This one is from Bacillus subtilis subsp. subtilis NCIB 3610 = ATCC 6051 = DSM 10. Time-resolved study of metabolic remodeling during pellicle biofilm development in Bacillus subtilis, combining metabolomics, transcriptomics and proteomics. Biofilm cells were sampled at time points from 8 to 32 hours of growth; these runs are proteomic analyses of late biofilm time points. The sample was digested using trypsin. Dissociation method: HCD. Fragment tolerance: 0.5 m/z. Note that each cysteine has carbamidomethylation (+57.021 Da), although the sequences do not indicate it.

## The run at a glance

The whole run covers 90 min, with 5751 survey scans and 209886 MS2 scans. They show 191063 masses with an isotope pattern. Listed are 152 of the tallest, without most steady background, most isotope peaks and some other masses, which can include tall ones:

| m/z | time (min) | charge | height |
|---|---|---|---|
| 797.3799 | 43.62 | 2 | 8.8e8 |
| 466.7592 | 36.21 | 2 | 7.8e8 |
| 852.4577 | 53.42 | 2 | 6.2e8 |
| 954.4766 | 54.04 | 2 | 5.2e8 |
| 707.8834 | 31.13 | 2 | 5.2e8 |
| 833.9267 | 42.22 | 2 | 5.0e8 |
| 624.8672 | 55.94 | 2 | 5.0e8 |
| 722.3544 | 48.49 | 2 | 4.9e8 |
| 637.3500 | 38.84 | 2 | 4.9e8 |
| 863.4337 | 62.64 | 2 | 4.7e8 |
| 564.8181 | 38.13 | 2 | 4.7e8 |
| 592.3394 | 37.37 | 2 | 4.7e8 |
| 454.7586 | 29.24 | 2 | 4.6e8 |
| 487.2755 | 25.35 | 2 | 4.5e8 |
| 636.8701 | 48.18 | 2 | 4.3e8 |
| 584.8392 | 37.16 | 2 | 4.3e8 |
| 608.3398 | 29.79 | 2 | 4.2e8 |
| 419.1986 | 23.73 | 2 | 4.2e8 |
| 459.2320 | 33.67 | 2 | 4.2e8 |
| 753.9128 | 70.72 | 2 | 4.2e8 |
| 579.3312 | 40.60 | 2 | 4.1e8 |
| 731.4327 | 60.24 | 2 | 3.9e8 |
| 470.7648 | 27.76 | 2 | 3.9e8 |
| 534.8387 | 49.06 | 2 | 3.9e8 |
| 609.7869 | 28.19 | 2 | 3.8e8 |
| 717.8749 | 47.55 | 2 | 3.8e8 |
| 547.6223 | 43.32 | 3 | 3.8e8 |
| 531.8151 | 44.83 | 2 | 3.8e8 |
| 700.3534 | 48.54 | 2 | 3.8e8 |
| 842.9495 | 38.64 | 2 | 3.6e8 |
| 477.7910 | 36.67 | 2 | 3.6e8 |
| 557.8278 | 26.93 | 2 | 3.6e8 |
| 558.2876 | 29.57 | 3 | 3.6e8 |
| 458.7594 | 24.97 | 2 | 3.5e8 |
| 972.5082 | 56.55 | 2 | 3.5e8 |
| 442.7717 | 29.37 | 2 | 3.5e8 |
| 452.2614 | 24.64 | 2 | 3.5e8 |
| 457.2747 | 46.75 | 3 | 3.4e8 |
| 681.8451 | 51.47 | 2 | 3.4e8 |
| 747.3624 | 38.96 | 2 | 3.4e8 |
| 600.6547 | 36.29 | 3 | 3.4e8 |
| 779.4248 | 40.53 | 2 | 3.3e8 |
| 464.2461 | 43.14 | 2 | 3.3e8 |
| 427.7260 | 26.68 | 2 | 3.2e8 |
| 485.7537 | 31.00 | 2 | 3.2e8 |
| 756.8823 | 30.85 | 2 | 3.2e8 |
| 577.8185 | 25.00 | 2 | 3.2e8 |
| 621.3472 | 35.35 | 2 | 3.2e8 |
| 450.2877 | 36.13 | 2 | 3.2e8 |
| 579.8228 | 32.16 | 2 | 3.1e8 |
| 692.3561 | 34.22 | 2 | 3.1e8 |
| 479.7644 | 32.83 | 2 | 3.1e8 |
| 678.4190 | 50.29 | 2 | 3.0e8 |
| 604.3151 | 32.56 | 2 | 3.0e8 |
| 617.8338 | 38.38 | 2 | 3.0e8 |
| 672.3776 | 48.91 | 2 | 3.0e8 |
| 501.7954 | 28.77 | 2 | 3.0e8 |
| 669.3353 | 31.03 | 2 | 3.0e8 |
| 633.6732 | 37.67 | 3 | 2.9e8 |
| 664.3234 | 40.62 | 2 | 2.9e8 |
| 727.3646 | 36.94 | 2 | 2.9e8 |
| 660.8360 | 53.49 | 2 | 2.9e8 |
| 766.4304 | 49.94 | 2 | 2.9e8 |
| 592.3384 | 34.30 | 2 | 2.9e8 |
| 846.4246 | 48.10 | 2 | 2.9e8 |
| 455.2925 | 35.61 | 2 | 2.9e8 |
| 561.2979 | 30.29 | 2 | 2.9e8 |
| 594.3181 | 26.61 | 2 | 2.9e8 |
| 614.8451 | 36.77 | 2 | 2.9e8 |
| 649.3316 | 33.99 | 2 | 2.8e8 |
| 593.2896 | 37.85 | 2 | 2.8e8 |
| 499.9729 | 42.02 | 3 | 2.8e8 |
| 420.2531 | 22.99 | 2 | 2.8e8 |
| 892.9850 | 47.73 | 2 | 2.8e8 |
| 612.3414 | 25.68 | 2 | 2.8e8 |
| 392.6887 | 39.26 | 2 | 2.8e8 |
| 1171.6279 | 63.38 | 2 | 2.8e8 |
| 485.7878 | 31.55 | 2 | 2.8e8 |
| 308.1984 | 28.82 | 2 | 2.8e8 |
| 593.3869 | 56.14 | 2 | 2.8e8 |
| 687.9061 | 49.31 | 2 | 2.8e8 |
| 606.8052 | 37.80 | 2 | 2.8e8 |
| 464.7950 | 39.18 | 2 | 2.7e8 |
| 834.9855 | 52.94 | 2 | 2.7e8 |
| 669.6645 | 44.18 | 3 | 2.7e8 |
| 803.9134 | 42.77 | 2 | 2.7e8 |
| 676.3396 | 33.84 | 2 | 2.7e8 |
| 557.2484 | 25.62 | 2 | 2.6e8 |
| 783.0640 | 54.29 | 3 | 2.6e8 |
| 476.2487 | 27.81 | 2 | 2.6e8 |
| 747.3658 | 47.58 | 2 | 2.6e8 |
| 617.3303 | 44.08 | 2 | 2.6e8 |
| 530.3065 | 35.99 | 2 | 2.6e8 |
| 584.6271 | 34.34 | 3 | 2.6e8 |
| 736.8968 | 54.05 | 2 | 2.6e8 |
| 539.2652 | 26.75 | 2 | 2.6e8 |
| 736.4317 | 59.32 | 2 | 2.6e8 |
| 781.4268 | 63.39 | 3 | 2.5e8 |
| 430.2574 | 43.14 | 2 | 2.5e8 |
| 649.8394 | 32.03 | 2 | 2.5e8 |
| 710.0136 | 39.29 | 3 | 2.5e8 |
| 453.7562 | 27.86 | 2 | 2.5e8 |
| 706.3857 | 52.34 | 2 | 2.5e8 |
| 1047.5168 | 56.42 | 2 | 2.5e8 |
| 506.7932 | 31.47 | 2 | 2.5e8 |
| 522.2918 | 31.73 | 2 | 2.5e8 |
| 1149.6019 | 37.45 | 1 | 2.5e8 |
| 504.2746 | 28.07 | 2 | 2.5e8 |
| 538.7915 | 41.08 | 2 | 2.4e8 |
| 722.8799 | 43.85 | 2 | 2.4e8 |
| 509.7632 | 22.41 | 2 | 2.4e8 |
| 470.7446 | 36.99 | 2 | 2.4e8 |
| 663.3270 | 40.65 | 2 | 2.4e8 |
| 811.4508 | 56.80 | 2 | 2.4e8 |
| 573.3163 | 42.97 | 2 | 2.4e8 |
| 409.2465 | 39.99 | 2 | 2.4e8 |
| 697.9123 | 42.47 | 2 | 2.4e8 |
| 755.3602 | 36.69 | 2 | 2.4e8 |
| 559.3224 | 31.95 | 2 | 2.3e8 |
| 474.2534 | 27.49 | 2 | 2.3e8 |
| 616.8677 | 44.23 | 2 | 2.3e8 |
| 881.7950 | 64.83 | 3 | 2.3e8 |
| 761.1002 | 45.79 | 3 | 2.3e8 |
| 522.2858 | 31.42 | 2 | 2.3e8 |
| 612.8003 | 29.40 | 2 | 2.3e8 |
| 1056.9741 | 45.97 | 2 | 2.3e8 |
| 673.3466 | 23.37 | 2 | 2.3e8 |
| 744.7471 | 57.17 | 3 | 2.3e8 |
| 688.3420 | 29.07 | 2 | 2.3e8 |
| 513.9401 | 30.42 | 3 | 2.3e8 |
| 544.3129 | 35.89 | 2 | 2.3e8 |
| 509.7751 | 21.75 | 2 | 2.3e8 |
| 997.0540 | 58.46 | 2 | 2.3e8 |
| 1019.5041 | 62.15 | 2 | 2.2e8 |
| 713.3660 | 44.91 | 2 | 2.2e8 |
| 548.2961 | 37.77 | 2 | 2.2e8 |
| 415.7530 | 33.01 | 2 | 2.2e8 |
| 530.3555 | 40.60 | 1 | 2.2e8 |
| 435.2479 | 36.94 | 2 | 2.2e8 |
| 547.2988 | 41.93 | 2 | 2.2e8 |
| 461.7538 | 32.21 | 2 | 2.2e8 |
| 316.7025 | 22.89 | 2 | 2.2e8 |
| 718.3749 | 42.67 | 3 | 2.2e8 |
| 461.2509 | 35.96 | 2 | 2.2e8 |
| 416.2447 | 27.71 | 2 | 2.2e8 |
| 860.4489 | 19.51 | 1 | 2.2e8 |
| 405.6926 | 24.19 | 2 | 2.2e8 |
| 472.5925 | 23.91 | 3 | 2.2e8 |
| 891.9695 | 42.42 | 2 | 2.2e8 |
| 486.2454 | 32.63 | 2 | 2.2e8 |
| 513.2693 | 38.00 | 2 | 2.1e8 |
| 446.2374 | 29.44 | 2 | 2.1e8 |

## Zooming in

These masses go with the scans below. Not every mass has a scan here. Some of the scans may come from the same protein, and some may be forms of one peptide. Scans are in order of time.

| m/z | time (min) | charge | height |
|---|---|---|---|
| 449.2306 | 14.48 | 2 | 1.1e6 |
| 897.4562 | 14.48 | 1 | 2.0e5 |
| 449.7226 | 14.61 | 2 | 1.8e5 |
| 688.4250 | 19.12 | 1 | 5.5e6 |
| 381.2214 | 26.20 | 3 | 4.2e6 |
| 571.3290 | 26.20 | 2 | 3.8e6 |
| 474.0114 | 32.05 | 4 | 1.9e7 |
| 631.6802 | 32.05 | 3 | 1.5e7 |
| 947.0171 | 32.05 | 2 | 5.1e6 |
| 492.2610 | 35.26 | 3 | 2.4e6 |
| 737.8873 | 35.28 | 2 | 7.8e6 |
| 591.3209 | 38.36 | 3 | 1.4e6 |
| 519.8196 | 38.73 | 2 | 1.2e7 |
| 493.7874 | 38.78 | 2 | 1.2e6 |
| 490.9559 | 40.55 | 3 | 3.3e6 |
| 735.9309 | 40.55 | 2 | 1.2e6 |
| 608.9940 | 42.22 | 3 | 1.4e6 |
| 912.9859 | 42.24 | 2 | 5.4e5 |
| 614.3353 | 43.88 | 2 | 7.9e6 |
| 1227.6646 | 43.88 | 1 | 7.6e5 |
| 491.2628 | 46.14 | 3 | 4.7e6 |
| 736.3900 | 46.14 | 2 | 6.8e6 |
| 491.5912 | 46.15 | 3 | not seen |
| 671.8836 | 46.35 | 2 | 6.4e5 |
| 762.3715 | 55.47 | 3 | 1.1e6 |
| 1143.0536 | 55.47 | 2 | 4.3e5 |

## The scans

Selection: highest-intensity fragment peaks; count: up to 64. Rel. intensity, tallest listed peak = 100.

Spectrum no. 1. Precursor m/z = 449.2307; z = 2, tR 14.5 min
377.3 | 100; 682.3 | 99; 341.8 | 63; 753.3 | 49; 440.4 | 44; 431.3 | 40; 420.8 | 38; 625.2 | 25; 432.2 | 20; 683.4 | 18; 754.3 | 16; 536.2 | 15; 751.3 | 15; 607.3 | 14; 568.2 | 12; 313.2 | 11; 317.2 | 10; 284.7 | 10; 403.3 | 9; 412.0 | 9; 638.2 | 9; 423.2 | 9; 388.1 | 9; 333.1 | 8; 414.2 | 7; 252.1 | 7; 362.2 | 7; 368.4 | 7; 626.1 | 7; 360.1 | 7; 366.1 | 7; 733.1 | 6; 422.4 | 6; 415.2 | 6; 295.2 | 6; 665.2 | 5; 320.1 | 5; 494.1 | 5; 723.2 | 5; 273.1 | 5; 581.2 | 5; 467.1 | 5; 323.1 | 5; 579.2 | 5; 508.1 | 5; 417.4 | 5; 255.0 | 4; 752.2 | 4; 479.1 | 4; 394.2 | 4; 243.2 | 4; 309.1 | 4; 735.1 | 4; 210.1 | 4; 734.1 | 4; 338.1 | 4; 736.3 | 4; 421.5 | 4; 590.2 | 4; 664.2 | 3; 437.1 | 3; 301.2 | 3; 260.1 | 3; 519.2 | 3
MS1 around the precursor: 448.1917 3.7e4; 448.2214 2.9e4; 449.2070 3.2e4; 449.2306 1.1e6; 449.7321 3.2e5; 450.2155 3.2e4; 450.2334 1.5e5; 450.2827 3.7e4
Sequences that fit:
* GSAGGHNGIK	confident
From: Peptidyl-tRNA hydrolase (pth, P37470)
Assignments:
- 255.0: b4-H2O+
- 260.1: y2+
- 273.1: b4+
- 284.7: y5++
- 313.2: y6++
- 317.2: y3+
- 341.8: y7++
- 377.3: y8++
- 414.2: y4-NH3+
- 420.8: y9++
- 431.3: y4+
- 440.4: precursor-H2O++
- 467.1: b6+
- 568.2: y5+
- 581.2: b7+
- 625.2: y6+
- 626.1: y6+ isotope
- 638.2: b8+
- 682.3: y7+
- 683.4: y7+ isotope
- 751.3: b9+
- 752.2: b9+ isotope
- 753.3: y8+
- 754.3: y8+ isotope

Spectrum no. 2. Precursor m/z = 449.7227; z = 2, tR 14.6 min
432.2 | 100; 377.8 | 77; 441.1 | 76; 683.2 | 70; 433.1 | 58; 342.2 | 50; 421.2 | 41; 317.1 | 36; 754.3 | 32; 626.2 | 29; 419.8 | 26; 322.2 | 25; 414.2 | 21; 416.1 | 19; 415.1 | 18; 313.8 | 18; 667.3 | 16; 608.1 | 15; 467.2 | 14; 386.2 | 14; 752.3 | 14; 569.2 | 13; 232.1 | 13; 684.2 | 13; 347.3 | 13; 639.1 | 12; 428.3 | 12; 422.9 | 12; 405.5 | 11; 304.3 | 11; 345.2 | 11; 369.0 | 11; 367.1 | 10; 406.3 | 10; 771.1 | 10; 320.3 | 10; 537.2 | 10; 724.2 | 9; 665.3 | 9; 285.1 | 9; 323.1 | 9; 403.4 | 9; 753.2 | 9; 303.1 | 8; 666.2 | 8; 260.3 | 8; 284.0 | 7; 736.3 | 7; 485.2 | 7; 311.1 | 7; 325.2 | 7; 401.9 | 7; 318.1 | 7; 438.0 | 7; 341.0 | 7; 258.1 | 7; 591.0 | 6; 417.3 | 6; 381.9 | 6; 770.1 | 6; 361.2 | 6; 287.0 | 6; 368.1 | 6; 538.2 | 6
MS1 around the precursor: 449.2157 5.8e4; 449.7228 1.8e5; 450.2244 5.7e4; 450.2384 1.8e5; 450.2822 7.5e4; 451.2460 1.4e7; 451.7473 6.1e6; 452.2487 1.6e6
Relative to scan 1, this peptide measures about 0.98 Da heavier. Shared peaks include that scan's b6+, y2+, y3+, y5++, y7++, y8++ and y9++.
Sequences that fit:
* GSAGGHN(deam)GIK	probable
From: Peptidyl-tRNA hydrolase (pth, P37470)
Assignments:
- 260.3: y2+
- 285.1: y5++
- 313.8: y6++
- 317.1: y3+
- 342.2: y7++
- 377.8: y8++
- 414.2: y4-H2O+
- 421.2: y9++
- 432.2: y4+
- 441.1: precursor-H2O++
- 467.2: b6+
- 569.2: y5+
- 626.2: y6+
- 639.1: b8+
- 683.2: y7+
- 684.2: y7+ isotope
- 736.3: y8-H2O+
- 752.3: b9+
- 753.2: b9+ isotope
- 754.3: y8+

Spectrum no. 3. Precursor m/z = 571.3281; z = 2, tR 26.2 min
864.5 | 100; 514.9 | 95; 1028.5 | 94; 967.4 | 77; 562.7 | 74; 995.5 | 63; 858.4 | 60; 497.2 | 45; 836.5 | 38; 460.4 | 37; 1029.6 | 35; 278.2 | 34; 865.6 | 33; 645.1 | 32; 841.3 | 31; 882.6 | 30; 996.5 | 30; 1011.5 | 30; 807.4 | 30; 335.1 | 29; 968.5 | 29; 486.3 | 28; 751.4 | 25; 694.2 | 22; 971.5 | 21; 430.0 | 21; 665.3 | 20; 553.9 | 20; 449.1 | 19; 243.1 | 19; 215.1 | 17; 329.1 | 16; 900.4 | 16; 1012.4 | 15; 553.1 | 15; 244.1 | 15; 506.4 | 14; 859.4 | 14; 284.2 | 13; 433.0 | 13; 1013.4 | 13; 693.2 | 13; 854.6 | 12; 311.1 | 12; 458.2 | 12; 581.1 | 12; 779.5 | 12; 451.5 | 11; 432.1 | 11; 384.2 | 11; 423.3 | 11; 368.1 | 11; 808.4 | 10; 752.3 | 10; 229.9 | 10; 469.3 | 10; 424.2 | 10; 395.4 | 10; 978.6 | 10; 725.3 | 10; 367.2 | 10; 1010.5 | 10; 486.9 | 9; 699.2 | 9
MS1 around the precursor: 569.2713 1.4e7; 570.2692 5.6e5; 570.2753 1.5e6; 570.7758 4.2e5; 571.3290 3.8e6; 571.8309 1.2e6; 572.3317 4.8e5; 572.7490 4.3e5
Sequences that fit:
* IGIGRPVNGMK	confident
From: Peptidyl-tRNA hydrolase (pth, P37470)
Assignments:
- 278.2: y2+
- 284.2: b3+
- 335.1: y3+
- 432.1: y4-NH3+
- 449.1: y4+
- 469.3: a5+
- 486.3: y9++
- 497.2: b5+
- 514.9: y10++
- 562.7: precursor-H2O++
- 645.1: y6+
- 693.2: b7+
- 807.4: b8+
- 808.4: b8+ isotope
- 858.4: y8+
- 859.4: y8+ isotope
- 864.5: b9+
- 865.6: b9+ isotope
- 971.5: y9+
- 995.5: b10+
- 996.5: b10+ isotope
- 1028.5: y10+
- 1029.6: y10+ isotope

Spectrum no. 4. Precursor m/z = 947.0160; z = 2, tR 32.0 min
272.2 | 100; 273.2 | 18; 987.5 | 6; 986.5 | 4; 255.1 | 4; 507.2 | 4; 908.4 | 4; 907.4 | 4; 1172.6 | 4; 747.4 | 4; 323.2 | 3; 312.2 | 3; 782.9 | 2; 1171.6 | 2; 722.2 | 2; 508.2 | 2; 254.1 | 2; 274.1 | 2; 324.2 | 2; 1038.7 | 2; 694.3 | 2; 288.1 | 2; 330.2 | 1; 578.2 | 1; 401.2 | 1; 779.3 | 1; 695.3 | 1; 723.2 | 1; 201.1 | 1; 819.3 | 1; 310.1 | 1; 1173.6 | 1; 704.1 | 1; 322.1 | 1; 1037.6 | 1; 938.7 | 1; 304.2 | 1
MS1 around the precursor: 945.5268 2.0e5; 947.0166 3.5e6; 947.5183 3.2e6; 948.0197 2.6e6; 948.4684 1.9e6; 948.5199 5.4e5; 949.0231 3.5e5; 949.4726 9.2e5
Sequences that fit:
* LSEAPSHGKPIILYDPR	probable
From: Sporulation initiation inhibitor protein Soj (soj, P37522)
Assignments:
- 255.1: y2-NH3+
- 272.2: y2+
- 312.2: b3-H2O+
- 722.2: b7+
- 747.4: y13++
- 779.3: b8+
- 782.9: y14++
- 907.4: b9+
- 987.5: b10-NH3+
- 1171.6: y10+

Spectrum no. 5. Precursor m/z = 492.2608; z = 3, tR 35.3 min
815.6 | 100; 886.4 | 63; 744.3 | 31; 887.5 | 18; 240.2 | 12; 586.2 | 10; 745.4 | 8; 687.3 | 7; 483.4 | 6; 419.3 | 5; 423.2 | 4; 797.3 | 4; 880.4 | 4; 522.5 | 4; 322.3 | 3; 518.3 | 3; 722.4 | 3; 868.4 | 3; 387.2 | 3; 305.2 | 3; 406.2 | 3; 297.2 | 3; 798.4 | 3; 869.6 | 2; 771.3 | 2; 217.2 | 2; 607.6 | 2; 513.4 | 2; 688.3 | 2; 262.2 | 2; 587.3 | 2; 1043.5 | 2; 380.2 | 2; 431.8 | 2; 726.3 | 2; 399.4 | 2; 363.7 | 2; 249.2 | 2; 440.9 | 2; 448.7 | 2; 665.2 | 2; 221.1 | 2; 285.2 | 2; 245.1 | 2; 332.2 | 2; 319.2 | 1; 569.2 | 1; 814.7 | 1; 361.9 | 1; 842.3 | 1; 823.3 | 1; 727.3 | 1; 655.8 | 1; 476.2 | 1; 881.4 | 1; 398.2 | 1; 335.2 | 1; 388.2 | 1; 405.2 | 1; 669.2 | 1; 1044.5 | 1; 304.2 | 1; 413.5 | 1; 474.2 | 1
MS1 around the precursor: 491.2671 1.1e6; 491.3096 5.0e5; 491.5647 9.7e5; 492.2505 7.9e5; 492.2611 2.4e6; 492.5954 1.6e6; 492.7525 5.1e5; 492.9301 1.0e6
Sequences that fit:
* FNGLYGTGFVSGKK	probable
From: Peptidyl-tRNA hydrolase (pth, P37470)
Assignments:
- 262.2: b2+
- 419.3: y4+
- 513.4: y10-H2O++
- 518.3: y5+
- 522.5: y10++
- 607.6: y12++
- 722.4: y7+
- 880.4: y9+
- 881.4: y9+ isotope

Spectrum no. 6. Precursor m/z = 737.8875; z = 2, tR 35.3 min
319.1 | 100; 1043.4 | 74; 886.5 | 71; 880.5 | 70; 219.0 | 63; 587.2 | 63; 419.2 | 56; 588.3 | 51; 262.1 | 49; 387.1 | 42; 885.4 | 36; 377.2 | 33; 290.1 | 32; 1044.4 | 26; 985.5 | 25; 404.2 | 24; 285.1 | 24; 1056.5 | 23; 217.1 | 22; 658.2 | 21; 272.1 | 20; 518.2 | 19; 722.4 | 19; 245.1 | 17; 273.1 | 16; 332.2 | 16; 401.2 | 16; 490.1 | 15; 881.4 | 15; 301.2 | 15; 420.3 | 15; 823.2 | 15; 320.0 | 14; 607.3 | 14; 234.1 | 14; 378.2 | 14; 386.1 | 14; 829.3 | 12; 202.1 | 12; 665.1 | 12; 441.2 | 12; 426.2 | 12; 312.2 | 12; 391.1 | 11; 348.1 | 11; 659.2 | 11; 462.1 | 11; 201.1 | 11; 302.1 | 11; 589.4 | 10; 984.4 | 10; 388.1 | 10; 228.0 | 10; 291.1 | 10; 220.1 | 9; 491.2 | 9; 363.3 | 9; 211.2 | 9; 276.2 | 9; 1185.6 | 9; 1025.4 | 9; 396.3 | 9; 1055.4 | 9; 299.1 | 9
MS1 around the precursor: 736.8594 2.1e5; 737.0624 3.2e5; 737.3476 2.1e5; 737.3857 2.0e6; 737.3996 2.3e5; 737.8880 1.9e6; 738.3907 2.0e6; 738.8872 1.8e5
Same neutral mass as scan 5, at another charge and at about the same time. Shared peaks include scan 5's b2+, y4+, y5+, y7+, y9+ and y12++.
Sequences that fit:
* FNGLYGTGFVSGKK	confident
From: Peptidyl-tRNA hydrolase (pth, P37470)
Assignments:
- 234.1: a2+
- 245.1: b2-NH3+
- 262.1: b2+
- 301.2: b3-H2O+
- 319.1: b3+
- 332.2: y3+
- 401.2: y4-H2O+
- 404.2: a4+
- 419.2: y4+
- 420.3: y4+ isotope
- 518.2: y5+
- 607.3: y12++
- 722.4: y7+
- 880.5: y9+
- 881.4: y9+ isotope
- 1043.4: y10+
- 1044.4: y10+ isotope
- 1056.5: b10+

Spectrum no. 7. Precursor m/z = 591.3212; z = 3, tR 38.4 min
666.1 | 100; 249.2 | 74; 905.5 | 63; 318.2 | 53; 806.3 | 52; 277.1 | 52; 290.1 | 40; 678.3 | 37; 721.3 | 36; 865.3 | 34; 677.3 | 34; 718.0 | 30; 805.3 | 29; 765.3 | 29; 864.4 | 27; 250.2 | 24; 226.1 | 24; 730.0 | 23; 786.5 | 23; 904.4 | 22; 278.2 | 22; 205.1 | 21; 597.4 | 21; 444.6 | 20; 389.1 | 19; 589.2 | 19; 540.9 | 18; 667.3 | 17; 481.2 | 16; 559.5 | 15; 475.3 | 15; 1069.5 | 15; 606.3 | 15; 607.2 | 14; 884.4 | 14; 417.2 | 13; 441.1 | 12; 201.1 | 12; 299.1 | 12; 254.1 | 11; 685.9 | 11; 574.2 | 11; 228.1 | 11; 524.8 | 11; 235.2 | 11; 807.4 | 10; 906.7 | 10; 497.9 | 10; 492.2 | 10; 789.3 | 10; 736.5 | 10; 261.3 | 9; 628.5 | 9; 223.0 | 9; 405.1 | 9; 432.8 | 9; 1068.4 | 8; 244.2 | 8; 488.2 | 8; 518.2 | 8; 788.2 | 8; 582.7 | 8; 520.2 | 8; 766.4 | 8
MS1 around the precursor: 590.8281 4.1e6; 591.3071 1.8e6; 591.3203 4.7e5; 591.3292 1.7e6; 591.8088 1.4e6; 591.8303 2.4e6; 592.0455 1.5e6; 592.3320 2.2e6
Sequences that fit:
* SLIQHLGTSEFDRIR	probable
From: Peptidyl-tRNA hydrolase (pth, P37470)
Assignments:
- 201.1: b2+
- 290.1: b5++
- 524.8: y13+++ or b10-H2O++
- 540.9: y9++
- 559.5: y4+
- 597.4: y10++
- 666.1: y11++
- 730.0: y12++
- 786.5: y13++

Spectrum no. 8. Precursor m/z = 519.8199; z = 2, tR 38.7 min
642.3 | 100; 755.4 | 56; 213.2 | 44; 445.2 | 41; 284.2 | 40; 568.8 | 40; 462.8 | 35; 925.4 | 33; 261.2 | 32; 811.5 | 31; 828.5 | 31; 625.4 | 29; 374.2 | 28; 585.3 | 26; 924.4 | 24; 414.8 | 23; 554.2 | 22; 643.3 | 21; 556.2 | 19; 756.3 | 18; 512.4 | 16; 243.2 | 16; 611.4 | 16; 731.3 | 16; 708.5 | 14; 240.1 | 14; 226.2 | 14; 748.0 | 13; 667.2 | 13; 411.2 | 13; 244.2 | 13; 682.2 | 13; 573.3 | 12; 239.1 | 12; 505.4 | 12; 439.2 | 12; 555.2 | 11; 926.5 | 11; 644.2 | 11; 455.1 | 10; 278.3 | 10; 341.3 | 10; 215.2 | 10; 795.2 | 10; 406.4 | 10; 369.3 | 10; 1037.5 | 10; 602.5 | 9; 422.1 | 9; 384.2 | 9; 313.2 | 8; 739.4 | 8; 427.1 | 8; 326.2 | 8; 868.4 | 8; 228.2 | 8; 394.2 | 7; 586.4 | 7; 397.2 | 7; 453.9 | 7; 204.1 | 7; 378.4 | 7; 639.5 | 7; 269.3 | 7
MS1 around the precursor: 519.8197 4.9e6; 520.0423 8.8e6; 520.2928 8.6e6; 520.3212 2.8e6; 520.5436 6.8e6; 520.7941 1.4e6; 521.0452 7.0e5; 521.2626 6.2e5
Sequences that fit:
* IGIIGPNGIGK	probable
Assignments:
- 204.1: y2+
- 284.2: b3+
- 374.2: y4+
- 378.4: y8++
- 397.2: b4+
- 585.3: y6+
- 586.4: y6+ isotope
- 642.3: y7+
- 643.3: y7+ isotope
- 755.4: y8+
- 756.3: y8+ isotope
- 868.4: y9+
- 925.4: y10+
- 926.5: y10+ isotope

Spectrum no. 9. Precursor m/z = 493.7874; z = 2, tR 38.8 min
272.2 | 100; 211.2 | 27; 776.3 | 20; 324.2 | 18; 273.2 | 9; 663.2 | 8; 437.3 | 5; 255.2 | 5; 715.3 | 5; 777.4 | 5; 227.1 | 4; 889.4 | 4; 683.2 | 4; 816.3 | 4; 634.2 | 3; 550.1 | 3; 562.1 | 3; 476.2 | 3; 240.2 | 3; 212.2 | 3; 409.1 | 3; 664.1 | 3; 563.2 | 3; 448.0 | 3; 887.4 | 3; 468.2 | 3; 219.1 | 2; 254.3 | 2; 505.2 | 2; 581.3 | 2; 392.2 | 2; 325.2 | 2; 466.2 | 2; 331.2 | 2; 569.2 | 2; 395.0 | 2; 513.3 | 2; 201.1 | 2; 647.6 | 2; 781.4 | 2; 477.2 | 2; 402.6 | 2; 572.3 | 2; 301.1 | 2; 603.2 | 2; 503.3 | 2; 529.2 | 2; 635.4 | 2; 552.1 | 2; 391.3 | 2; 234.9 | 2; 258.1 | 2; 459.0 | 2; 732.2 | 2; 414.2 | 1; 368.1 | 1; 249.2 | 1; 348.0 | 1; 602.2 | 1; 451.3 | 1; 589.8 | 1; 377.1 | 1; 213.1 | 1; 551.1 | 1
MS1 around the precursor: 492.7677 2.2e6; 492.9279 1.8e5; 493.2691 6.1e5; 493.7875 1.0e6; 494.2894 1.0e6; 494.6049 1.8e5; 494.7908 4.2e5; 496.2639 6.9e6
Sequences that fit:
* PIILYDPR	confident
From: Sporulation initiation inhibitor protein Soj (soj, P37522)
Assignments:
- 211.2: b2+
- 272.2: y2+
- 324.2: b3+
- 437.3: b4+
- 550.1: y4+
- 551.1: y4+ isotope
- 663.2: y5+
- 664.1: y5+ isotope
- 715.3: b6+
- 776.3: y6+
- 777.4: y6+ isotope
- 889.4: y7+

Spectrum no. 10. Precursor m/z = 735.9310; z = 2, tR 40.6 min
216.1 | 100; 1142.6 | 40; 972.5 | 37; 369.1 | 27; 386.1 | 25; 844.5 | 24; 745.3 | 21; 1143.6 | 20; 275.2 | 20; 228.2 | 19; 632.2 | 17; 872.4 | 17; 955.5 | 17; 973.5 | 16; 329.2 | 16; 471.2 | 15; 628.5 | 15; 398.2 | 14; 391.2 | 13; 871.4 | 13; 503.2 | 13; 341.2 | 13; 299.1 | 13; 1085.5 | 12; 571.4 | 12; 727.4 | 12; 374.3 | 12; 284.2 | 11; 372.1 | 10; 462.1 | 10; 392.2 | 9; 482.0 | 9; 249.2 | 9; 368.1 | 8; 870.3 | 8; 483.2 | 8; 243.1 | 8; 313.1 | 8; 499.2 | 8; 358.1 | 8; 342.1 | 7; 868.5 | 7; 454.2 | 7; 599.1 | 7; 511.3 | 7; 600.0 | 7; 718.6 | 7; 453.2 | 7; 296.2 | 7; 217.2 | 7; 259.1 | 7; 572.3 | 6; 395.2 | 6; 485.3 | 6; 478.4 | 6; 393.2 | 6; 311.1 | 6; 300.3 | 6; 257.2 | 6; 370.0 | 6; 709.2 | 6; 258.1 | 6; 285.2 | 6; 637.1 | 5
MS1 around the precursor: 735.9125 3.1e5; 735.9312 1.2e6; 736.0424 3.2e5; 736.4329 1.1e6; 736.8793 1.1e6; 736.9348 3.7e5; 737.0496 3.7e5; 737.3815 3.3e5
Sequences that fit:
* TNLGIQVIEEVKK	confident
From: Sporulation initiation inhibitor protein Soj (soj, P37522)
Assignments:
- 216.1: b2+
- 257.2: y2-H2O+
- 275.2: y2+
- 311.1: b3-H2O+
- 329.2: b3+
- 358.1: a4+
- 368.1: b4-H2O+
- 369.1: b4-NH3+
- 370.0: b4-NH3+ isotope
- 374.3: y3+
- 386.1: b4+
- 471.2: a5+
- 482.0: b5-NH3+
- 485.3: y4-H2O+
- 499.2: b5+
- 503.2: y4+
- 628.5: y11++
- 632.2: y5+
- 709.2: b7-NH3+
- 745.3: y6+
- 844.5: y7+
- 955.5: y8-NH3+
- 972.5: y8+
- 973.5: y8+ isotope
- 1085.5: y9+
- 1142.6: y10+
- 1143.6: y10+ isotope

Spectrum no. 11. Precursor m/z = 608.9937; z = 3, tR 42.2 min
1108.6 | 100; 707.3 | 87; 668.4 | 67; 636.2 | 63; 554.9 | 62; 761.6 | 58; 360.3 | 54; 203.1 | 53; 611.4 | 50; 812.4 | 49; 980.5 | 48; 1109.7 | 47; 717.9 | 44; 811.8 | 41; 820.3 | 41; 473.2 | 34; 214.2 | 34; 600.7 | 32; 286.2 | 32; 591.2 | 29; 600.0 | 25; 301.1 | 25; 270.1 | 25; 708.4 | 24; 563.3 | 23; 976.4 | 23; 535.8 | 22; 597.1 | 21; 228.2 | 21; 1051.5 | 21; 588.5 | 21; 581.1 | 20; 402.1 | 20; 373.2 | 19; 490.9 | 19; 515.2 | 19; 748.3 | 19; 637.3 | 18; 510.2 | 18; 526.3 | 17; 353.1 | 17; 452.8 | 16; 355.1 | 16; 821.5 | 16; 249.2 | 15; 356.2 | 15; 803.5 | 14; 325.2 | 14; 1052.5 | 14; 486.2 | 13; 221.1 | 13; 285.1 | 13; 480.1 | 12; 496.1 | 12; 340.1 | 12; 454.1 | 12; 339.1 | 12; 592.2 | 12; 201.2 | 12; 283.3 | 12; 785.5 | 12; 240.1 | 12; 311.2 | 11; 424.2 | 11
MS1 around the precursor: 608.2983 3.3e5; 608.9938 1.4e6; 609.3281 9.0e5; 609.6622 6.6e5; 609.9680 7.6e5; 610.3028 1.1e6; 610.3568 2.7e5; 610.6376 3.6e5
Sequences that fit:
* TTTSVNLGACLAYIGKR	confident
From: Sporulation initiation inhibitor protein Soj (soj, P37522)
Assignments:
- 203.1: b2+
- 285.1: y2-H2O+
- 360.3: y3+
- 373.2: b4-H2O+
- 473.2: y4+
- 490.9: y8++
- 526.3: y9++
- 554.9: y10++
- 611.4: y11++
- 636.2: y5+
- 637.3: y5+ isotope
- 668.4: y12++
- 707.3: y6+
- 708.4: y6+ isotope
- 717.9: y13++
- 761.6: y14++ or b15++
- 812.4: y15++
- 820.3: y7+
- 821.5: y7+ isotope
- 980.5: y8+
- 1051.5: y9+
- 1052.5: y9+ isotope
- 1108.6: y10+
- 1109.7: y10+ isotope

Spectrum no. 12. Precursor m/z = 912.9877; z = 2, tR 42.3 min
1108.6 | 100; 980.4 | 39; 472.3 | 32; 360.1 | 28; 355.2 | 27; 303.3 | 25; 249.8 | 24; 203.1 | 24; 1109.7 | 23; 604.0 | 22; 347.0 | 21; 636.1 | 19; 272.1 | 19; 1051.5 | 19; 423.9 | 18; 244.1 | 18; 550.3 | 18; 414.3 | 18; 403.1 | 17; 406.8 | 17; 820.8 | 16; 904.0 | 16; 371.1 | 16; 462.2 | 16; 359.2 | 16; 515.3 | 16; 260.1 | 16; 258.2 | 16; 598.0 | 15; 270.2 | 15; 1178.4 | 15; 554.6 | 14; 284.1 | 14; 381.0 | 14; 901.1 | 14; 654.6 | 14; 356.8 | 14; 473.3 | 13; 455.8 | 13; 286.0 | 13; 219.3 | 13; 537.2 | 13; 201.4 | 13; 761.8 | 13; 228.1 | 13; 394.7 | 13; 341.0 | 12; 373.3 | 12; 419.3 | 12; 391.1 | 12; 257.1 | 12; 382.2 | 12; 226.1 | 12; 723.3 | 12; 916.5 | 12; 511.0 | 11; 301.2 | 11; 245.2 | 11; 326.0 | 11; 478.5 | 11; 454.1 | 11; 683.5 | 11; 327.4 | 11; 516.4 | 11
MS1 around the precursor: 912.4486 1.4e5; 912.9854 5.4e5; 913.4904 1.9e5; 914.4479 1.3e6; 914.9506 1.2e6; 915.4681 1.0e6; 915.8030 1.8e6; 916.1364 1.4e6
Same neutral mass as scan 11, at another charge and at about the same time. Recurring here: that scan's b2+, y3+, y5+, y8+, y9+ and y10+.
Sequences that fit:
* TTTSVNLGACLAYIGKR	confident
From: Sporulation initiation inhibitor protein Soj (soj, P37522)
Assignments:
- 203.1: b2+
- 286.0: b3-H2O+
- 303.3: y2+
- 360.1: y3+
- 373.3: b4-H2O+
- 391.1: b4+
- 462.2: a5+
- 472.3: b5-H2O+
- 636.1: y5+
- 904.0: precursor-H2O++
- 980.4: y8+
- 1051.5: y9+
- 1108.6: y10+
- 1109.7: y10+ isotope

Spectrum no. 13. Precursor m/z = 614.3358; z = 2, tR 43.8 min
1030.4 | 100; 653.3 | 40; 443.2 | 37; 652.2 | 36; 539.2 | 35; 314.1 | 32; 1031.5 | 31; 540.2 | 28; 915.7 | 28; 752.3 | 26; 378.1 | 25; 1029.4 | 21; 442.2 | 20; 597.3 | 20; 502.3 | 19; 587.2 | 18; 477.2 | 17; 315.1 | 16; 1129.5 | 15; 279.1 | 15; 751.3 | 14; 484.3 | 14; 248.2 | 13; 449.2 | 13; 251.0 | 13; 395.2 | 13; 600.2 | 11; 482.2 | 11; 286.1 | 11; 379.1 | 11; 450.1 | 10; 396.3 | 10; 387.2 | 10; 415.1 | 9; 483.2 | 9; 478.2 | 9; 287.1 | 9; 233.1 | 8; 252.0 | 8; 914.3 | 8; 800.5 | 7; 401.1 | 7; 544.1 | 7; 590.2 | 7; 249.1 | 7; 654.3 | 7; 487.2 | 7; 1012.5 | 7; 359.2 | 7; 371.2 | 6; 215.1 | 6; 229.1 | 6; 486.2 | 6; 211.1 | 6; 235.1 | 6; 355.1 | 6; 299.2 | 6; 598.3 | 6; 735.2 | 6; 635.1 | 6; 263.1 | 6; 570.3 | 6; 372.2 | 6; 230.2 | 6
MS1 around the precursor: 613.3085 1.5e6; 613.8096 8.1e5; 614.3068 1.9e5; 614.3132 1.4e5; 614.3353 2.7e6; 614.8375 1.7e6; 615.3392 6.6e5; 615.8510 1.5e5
Sequences that fit:
* VVDYVLGSFTK	confident
From: Peptidyl-tRNA hydrolase (pth, P37470)
Assignments:
- 248.2: y2+
- 286.1: a3+
- 314.1: b3+
- 378.1: y3-NH3+
- 395.2: y3+
- 449.2: a4+
- 477.2: b4+
- 482.2: y4+
- 539.2: y5+
- 652.2: y6+
- 751.3: y7+
- 914.3: y8+
- 1012.5: y9-NH3+
- 1029.4: y9+

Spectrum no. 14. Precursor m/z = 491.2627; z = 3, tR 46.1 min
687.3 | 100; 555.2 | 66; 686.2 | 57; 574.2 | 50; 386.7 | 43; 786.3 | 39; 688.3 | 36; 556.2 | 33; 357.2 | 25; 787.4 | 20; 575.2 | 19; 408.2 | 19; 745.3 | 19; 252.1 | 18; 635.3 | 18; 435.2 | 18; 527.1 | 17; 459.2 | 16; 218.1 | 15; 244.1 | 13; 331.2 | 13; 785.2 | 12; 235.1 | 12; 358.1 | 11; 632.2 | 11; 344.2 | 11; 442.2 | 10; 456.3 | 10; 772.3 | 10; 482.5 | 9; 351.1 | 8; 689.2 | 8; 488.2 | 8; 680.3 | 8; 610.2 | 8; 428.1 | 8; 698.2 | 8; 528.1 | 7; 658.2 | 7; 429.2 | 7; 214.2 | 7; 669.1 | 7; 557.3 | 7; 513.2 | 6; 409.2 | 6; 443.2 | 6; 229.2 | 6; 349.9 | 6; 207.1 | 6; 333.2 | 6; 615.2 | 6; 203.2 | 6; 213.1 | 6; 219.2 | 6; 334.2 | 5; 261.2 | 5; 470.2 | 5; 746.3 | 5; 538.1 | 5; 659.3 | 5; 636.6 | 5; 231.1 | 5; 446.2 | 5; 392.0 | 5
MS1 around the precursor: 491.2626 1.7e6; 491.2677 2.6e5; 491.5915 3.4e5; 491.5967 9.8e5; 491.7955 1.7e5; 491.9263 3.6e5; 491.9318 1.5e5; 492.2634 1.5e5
Sequences that fit:
* HNVGFMVIDQLAK	confident
From: Peptidyl-tRNA hydrolase (pth, P37470)
Assignments:
- 218.1: y2+
- 252.1: b2+
- 331.2: y3+
- 333.2: b3-H2O+
- 344.2: y6++
- 351.1: b3+
- 408.2: b4+
- 409.2: b4+ isotope
- 442.2: y4-NH3+
- 459.2: y4+
- 555.2: b5+
- 556.2: b5+ isotope
- 574.2: y5+
- 575.2: y5+ isotope
- 686.2: b6+
- 687.3: y6+
- 688.3: y6+ isotope
- 785.2: b7+
- 786.3: y7+
- 787.4: y7+ isotope

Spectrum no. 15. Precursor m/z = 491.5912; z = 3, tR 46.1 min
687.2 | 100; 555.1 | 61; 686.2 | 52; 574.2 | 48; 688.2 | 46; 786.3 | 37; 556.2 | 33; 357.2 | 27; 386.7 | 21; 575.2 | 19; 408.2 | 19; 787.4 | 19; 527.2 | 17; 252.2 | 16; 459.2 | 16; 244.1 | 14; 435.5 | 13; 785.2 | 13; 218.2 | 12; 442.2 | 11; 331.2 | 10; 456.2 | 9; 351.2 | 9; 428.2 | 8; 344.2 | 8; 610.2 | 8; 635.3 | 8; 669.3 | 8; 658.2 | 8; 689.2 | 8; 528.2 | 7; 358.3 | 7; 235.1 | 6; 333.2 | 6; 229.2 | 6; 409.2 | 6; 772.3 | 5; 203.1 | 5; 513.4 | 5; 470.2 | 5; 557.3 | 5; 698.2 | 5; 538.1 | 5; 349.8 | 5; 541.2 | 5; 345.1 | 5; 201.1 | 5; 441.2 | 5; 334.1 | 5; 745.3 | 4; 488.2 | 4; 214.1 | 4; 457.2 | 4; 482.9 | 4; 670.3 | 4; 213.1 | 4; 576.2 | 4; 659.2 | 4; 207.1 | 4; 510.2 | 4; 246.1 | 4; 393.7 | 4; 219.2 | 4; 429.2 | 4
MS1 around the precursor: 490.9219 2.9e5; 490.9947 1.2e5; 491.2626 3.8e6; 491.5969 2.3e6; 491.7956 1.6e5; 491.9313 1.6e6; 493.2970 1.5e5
Sequences that fit: unknown

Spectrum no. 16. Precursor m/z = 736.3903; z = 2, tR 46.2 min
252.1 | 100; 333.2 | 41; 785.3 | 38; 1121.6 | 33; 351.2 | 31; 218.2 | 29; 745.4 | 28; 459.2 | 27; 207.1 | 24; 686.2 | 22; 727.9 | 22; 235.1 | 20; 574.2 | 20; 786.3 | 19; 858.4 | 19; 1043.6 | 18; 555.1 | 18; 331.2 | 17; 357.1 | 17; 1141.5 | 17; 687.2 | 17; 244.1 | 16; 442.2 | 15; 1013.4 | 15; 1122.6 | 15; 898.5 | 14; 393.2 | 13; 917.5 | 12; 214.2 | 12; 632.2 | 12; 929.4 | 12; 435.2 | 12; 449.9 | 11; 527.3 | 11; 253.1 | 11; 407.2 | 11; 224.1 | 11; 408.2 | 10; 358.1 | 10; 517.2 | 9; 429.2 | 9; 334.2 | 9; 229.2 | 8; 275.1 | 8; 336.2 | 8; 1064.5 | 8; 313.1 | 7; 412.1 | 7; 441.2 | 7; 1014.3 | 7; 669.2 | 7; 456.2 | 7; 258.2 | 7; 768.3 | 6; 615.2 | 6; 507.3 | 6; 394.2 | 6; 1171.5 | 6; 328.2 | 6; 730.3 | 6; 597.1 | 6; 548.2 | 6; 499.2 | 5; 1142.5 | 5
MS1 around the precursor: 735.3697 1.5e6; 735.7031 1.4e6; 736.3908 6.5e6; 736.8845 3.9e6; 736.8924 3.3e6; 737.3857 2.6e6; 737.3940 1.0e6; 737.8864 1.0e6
The same neutral mass as scan 14, at another charge and at about the same time. Recurring here: that scan's b3+, b5+, b6+, b7+, y2+, y3+, y4+ and y5+.
Sequences that fit:
* HNVGFMVIDQLAK	confident
From: Peptidyl-tRNA hydrolase (pth, P37470)
Assignments:
- 218.2: y2+
- 224.1: a2+
- 235.1: b2-NH3+
- 252.1: b2+
- 313.1: y3-H2O+
- 331.2: y3+
- 333.2: b3-H2O+
- 351.2: b3+
- 441.2: y4-H2O+
- 442.2: y4-NH3+
- 459.2: y4+
- 507.3: b9++
- 527.3: a5+
- 555.1: b5+
- 574.2: y5+
- 686.2: b6+
- 785.3: b7+
- 898.5: b8+
- 917.5: y8+
- 1013.4: b9+
- 1014.3: b9+ isotope
- 1064.5: y9+
- 1121.6: y10+
- 1122.6: y10+ isotope
- 1141.5: b10+
- 1142.5: b10+ isotope

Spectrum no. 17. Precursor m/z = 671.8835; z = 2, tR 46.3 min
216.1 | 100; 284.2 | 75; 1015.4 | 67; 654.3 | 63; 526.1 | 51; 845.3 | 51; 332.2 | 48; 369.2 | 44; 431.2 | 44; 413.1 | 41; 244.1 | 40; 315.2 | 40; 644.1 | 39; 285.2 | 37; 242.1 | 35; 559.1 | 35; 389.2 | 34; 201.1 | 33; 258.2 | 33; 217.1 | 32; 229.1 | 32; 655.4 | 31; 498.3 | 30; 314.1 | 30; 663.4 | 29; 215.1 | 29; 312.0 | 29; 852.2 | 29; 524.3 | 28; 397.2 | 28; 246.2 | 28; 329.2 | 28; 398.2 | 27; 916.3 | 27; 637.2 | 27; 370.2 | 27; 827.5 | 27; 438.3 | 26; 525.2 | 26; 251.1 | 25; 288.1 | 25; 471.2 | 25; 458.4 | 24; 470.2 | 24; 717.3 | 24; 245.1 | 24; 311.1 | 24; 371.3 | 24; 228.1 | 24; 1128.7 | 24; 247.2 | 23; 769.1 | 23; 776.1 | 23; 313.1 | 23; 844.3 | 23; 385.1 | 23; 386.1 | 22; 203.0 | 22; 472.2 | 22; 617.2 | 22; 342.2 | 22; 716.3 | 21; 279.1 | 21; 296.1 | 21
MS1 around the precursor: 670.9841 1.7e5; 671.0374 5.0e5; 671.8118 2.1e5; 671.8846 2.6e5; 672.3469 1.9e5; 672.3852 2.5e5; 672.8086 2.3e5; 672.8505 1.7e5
Relative to scan 10, the neutral mass is about 128.10 Da lighter. Recurring here: that scan's b2+ and b3+. Moved by the same mass: that scan's y3+ to 246.2 (y2+ here), y6+ to 617.2 (y5+ here), y7+ to 716.3 (y6+ here), y8+ to 844.3 (y7+ here).
Sequences that fit:
* TNLGIQVIEEVK	confident
From: Sporulation initiation inhibitor protein Soj (soj, P37522)
Assignments:
- 216.1: b2+
- 228.1: y2-H2O+
- 246.2: y2+
- 311.1: b3-H2O+
- 312.0: b3-NH3+
- 329.2: b3+
- 369.2: b4-NH3+
- 617.2: y5+
- 716.3: y6+
- 827.5: y7-NH3+
- 844.3: y7+

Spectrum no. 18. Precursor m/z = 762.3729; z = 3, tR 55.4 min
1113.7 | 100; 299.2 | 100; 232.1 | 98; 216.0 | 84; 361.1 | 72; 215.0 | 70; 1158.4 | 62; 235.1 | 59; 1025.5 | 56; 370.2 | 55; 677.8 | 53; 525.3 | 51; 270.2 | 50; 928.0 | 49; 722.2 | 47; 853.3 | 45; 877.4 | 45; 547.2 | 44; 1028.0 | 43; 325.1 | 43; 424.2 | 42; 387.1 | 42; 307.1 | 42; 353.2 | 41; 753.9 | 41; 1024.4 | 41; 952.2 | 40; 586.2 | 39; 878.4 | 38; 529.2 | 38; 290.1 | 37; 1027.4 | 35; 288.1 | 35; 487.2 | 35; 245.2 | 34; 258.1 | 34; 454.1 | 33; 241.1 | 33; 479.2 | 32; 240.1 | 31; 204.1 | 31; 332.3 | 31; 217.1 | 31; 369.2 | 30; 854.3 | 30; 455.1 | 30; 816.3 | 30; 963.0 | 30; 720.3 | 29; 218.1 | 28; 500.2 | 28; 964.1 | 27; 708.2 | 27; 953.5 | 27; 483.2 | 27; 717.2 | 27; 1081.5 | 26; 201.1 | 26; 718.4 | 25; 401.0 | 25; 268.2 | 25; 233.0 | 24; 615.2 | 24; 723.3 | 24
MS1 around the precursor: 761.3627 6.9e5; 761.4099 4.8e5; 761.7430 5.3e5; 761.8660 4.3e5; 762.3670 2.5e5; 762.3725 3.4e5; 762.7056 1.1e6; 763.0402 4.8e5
Sequences that fit:
* ACEASLSKPFLEVMNEFNAK	confident
From: Peptidyl-tRNA hydrolase (pth, P37470)
Assignments:
- 201.1: y2-NH3+
- 204.1: a2+
- 232.1: b2+
- 332.3: y3+
- 361.1: b3+
- 424.2: b8++
- 479.2: y4+
- 615.2: b6-NH3+
- 708.2: b13-H2O++ or b13-NH3++
- 717.2: b13++
- 720.3: y12++
- 722.2: y6+
- 723.3: y6+ isotope
- 853.3: y7+
- 854.3: y7+ isotope
- 952.2: y8+
- 963.0: y17++
- 1027.4: y18++
- 1081.5: y9+

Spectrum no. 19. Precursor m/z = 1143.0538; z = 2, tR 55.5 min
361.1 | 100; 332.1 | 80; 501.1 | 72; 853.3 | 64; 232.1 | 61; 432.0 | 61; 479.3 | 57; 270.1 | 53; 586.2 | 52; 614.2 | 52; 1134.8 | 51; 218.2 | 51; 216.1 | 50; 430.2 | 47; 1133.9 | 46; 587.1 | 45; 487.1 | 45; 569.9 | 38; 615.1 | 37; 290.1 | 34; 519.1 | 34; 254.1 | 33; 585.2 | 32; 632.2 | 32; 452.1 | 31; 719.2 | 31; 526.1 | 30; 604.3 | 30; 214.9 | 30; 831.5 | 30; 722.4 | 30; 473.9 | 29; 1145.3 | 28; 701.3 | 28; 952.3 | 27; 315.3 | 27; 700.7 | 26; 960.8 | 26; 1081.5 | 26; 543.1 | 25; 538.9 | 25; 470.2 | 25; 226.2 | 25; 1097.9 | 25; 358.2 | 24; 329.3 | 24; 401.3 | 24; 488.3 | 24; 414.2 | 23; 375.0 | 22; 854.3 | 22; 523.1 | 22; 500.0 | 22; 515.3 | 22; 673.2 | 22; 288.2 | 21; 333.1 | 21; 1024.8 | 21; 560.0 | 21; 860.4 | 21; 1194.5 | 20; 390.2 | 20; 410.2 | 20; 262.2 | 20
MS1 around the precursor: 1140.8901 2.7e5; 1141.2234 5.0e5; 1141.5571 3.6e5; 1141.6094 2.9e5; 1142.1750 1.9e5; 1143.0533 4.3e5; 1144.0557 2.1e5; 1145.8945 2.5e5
Same neutral mass as scan 18, at another charge and at about the same time. The peaks in common include that scan's b2+, b3+, y3+, y4+, y6+, y7+, y8+ and y9+.
Sequences that fit:
* ACEASLSKPFLEVMNEFNAK	confident
From: Peptidyl-tRNA hydrolase (pth, P37470)
Assignments:
- 218.2: y2+
- 232.1: b2+
- 332.1: y3+
- 361.1: b3+
- 414.2: b4-H2O+
- 432.0: b4+
- 479.3: y4+
- 501.1: b5-H2O+
- 519.1: b5+
- 604.3: a6+
- 614.2: b6-H2O+
- 632.2: b6+
- 701.3: b7-H2O+
- 719.2: b7+
- 722.4: y6+
- 853.3: y7+
- 854.3: y7+ isotope
- 952.3: y8+
- 1081.5: y9+
- 1133.9: precursor-H2O++
- 1194.5: y10+

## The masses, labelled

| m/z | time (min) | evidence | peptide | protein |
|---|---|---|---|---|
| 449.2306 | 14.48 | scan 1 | GSAGGHNGIK | pth |
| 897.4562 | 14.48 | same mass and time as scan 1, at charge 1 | GSAGGHNGIK | pth |
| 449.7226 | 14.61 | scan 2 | GSAGGHN(deam)GIK | pth |
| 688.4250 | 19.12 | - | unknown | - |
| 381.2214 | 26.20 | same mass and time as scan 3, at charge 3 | IGIGRPVNGMK | pth |
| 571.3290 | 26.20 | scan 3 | IGIGRPVNGMK | pth |
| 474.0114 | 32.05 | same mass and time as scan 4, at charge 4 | LSEAPSHGKPIILYDPR | soj |
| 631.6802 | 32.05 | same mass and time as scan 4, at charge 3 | LSEAPSHGKPIILYDPR | soj |
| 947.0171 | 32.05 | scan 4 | LSEAPSHGKPIILYDPR | soj |
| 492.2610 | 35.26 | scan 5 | FNGLYGTGFVSGKK | pth |
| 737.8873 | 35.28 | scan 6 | FNGLYGTGFVSGKK | pth |
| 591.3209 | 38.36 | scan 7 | SLIQHLGTSEFDRIR | pth |
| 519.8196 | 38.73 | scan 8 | IGIIGPNGIGK | - |
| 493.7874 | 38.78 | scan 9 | PIILYDPR | soj |
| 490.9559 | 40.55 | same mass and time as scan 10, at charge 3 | TNLGIQVIEEVKK | soj |
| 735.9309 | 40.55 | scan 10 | TNLGIQVIEEVKK | soj |
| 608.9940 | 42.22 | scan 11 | TTTSVNLGACLAYIGKR | soj |
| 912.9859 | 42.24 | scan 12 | TTTSVNLGACLAYIGKR | soj |
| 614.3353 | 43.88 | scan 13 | VVDYVLGSFTK | pth |
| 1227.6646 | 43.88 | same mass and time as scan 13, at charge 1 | VVDYVLGSFTK | pth |
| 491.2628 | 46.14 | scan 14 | HNVGFMVIDQLAK | pth |
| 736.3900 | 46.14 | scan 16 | HNVGFMVIDQLAK | pth |
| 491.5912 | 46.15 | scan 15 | unknown | - |
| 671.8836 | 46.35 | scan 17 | TNLGIQVIEEVK | soj |
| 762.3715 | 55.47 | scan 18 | ACEASLSKPFLEVMNEFNAK | pth |
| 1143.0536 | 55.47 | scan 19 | ACEASLSKPFLEVMNEFNAK | pth |

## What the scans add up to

- Scans 1, 2, 3, 5, 6, 7, 13, 14, 16, 18 and 19: 7 peptides of Peptidyl-tRNA hydrolase (pth, P37470). These scans cover residues 19-31, 42-55, 106-152 and 168-187 of its 188 residues.
- Scans 4, 9, 10, 11, 12 and 17: 5 peptides of Sporulation initiation inhibitor protein Soj (soj, P37522). These scans cover residues 17-33, 190-202 and 219-235 of its 253 residues.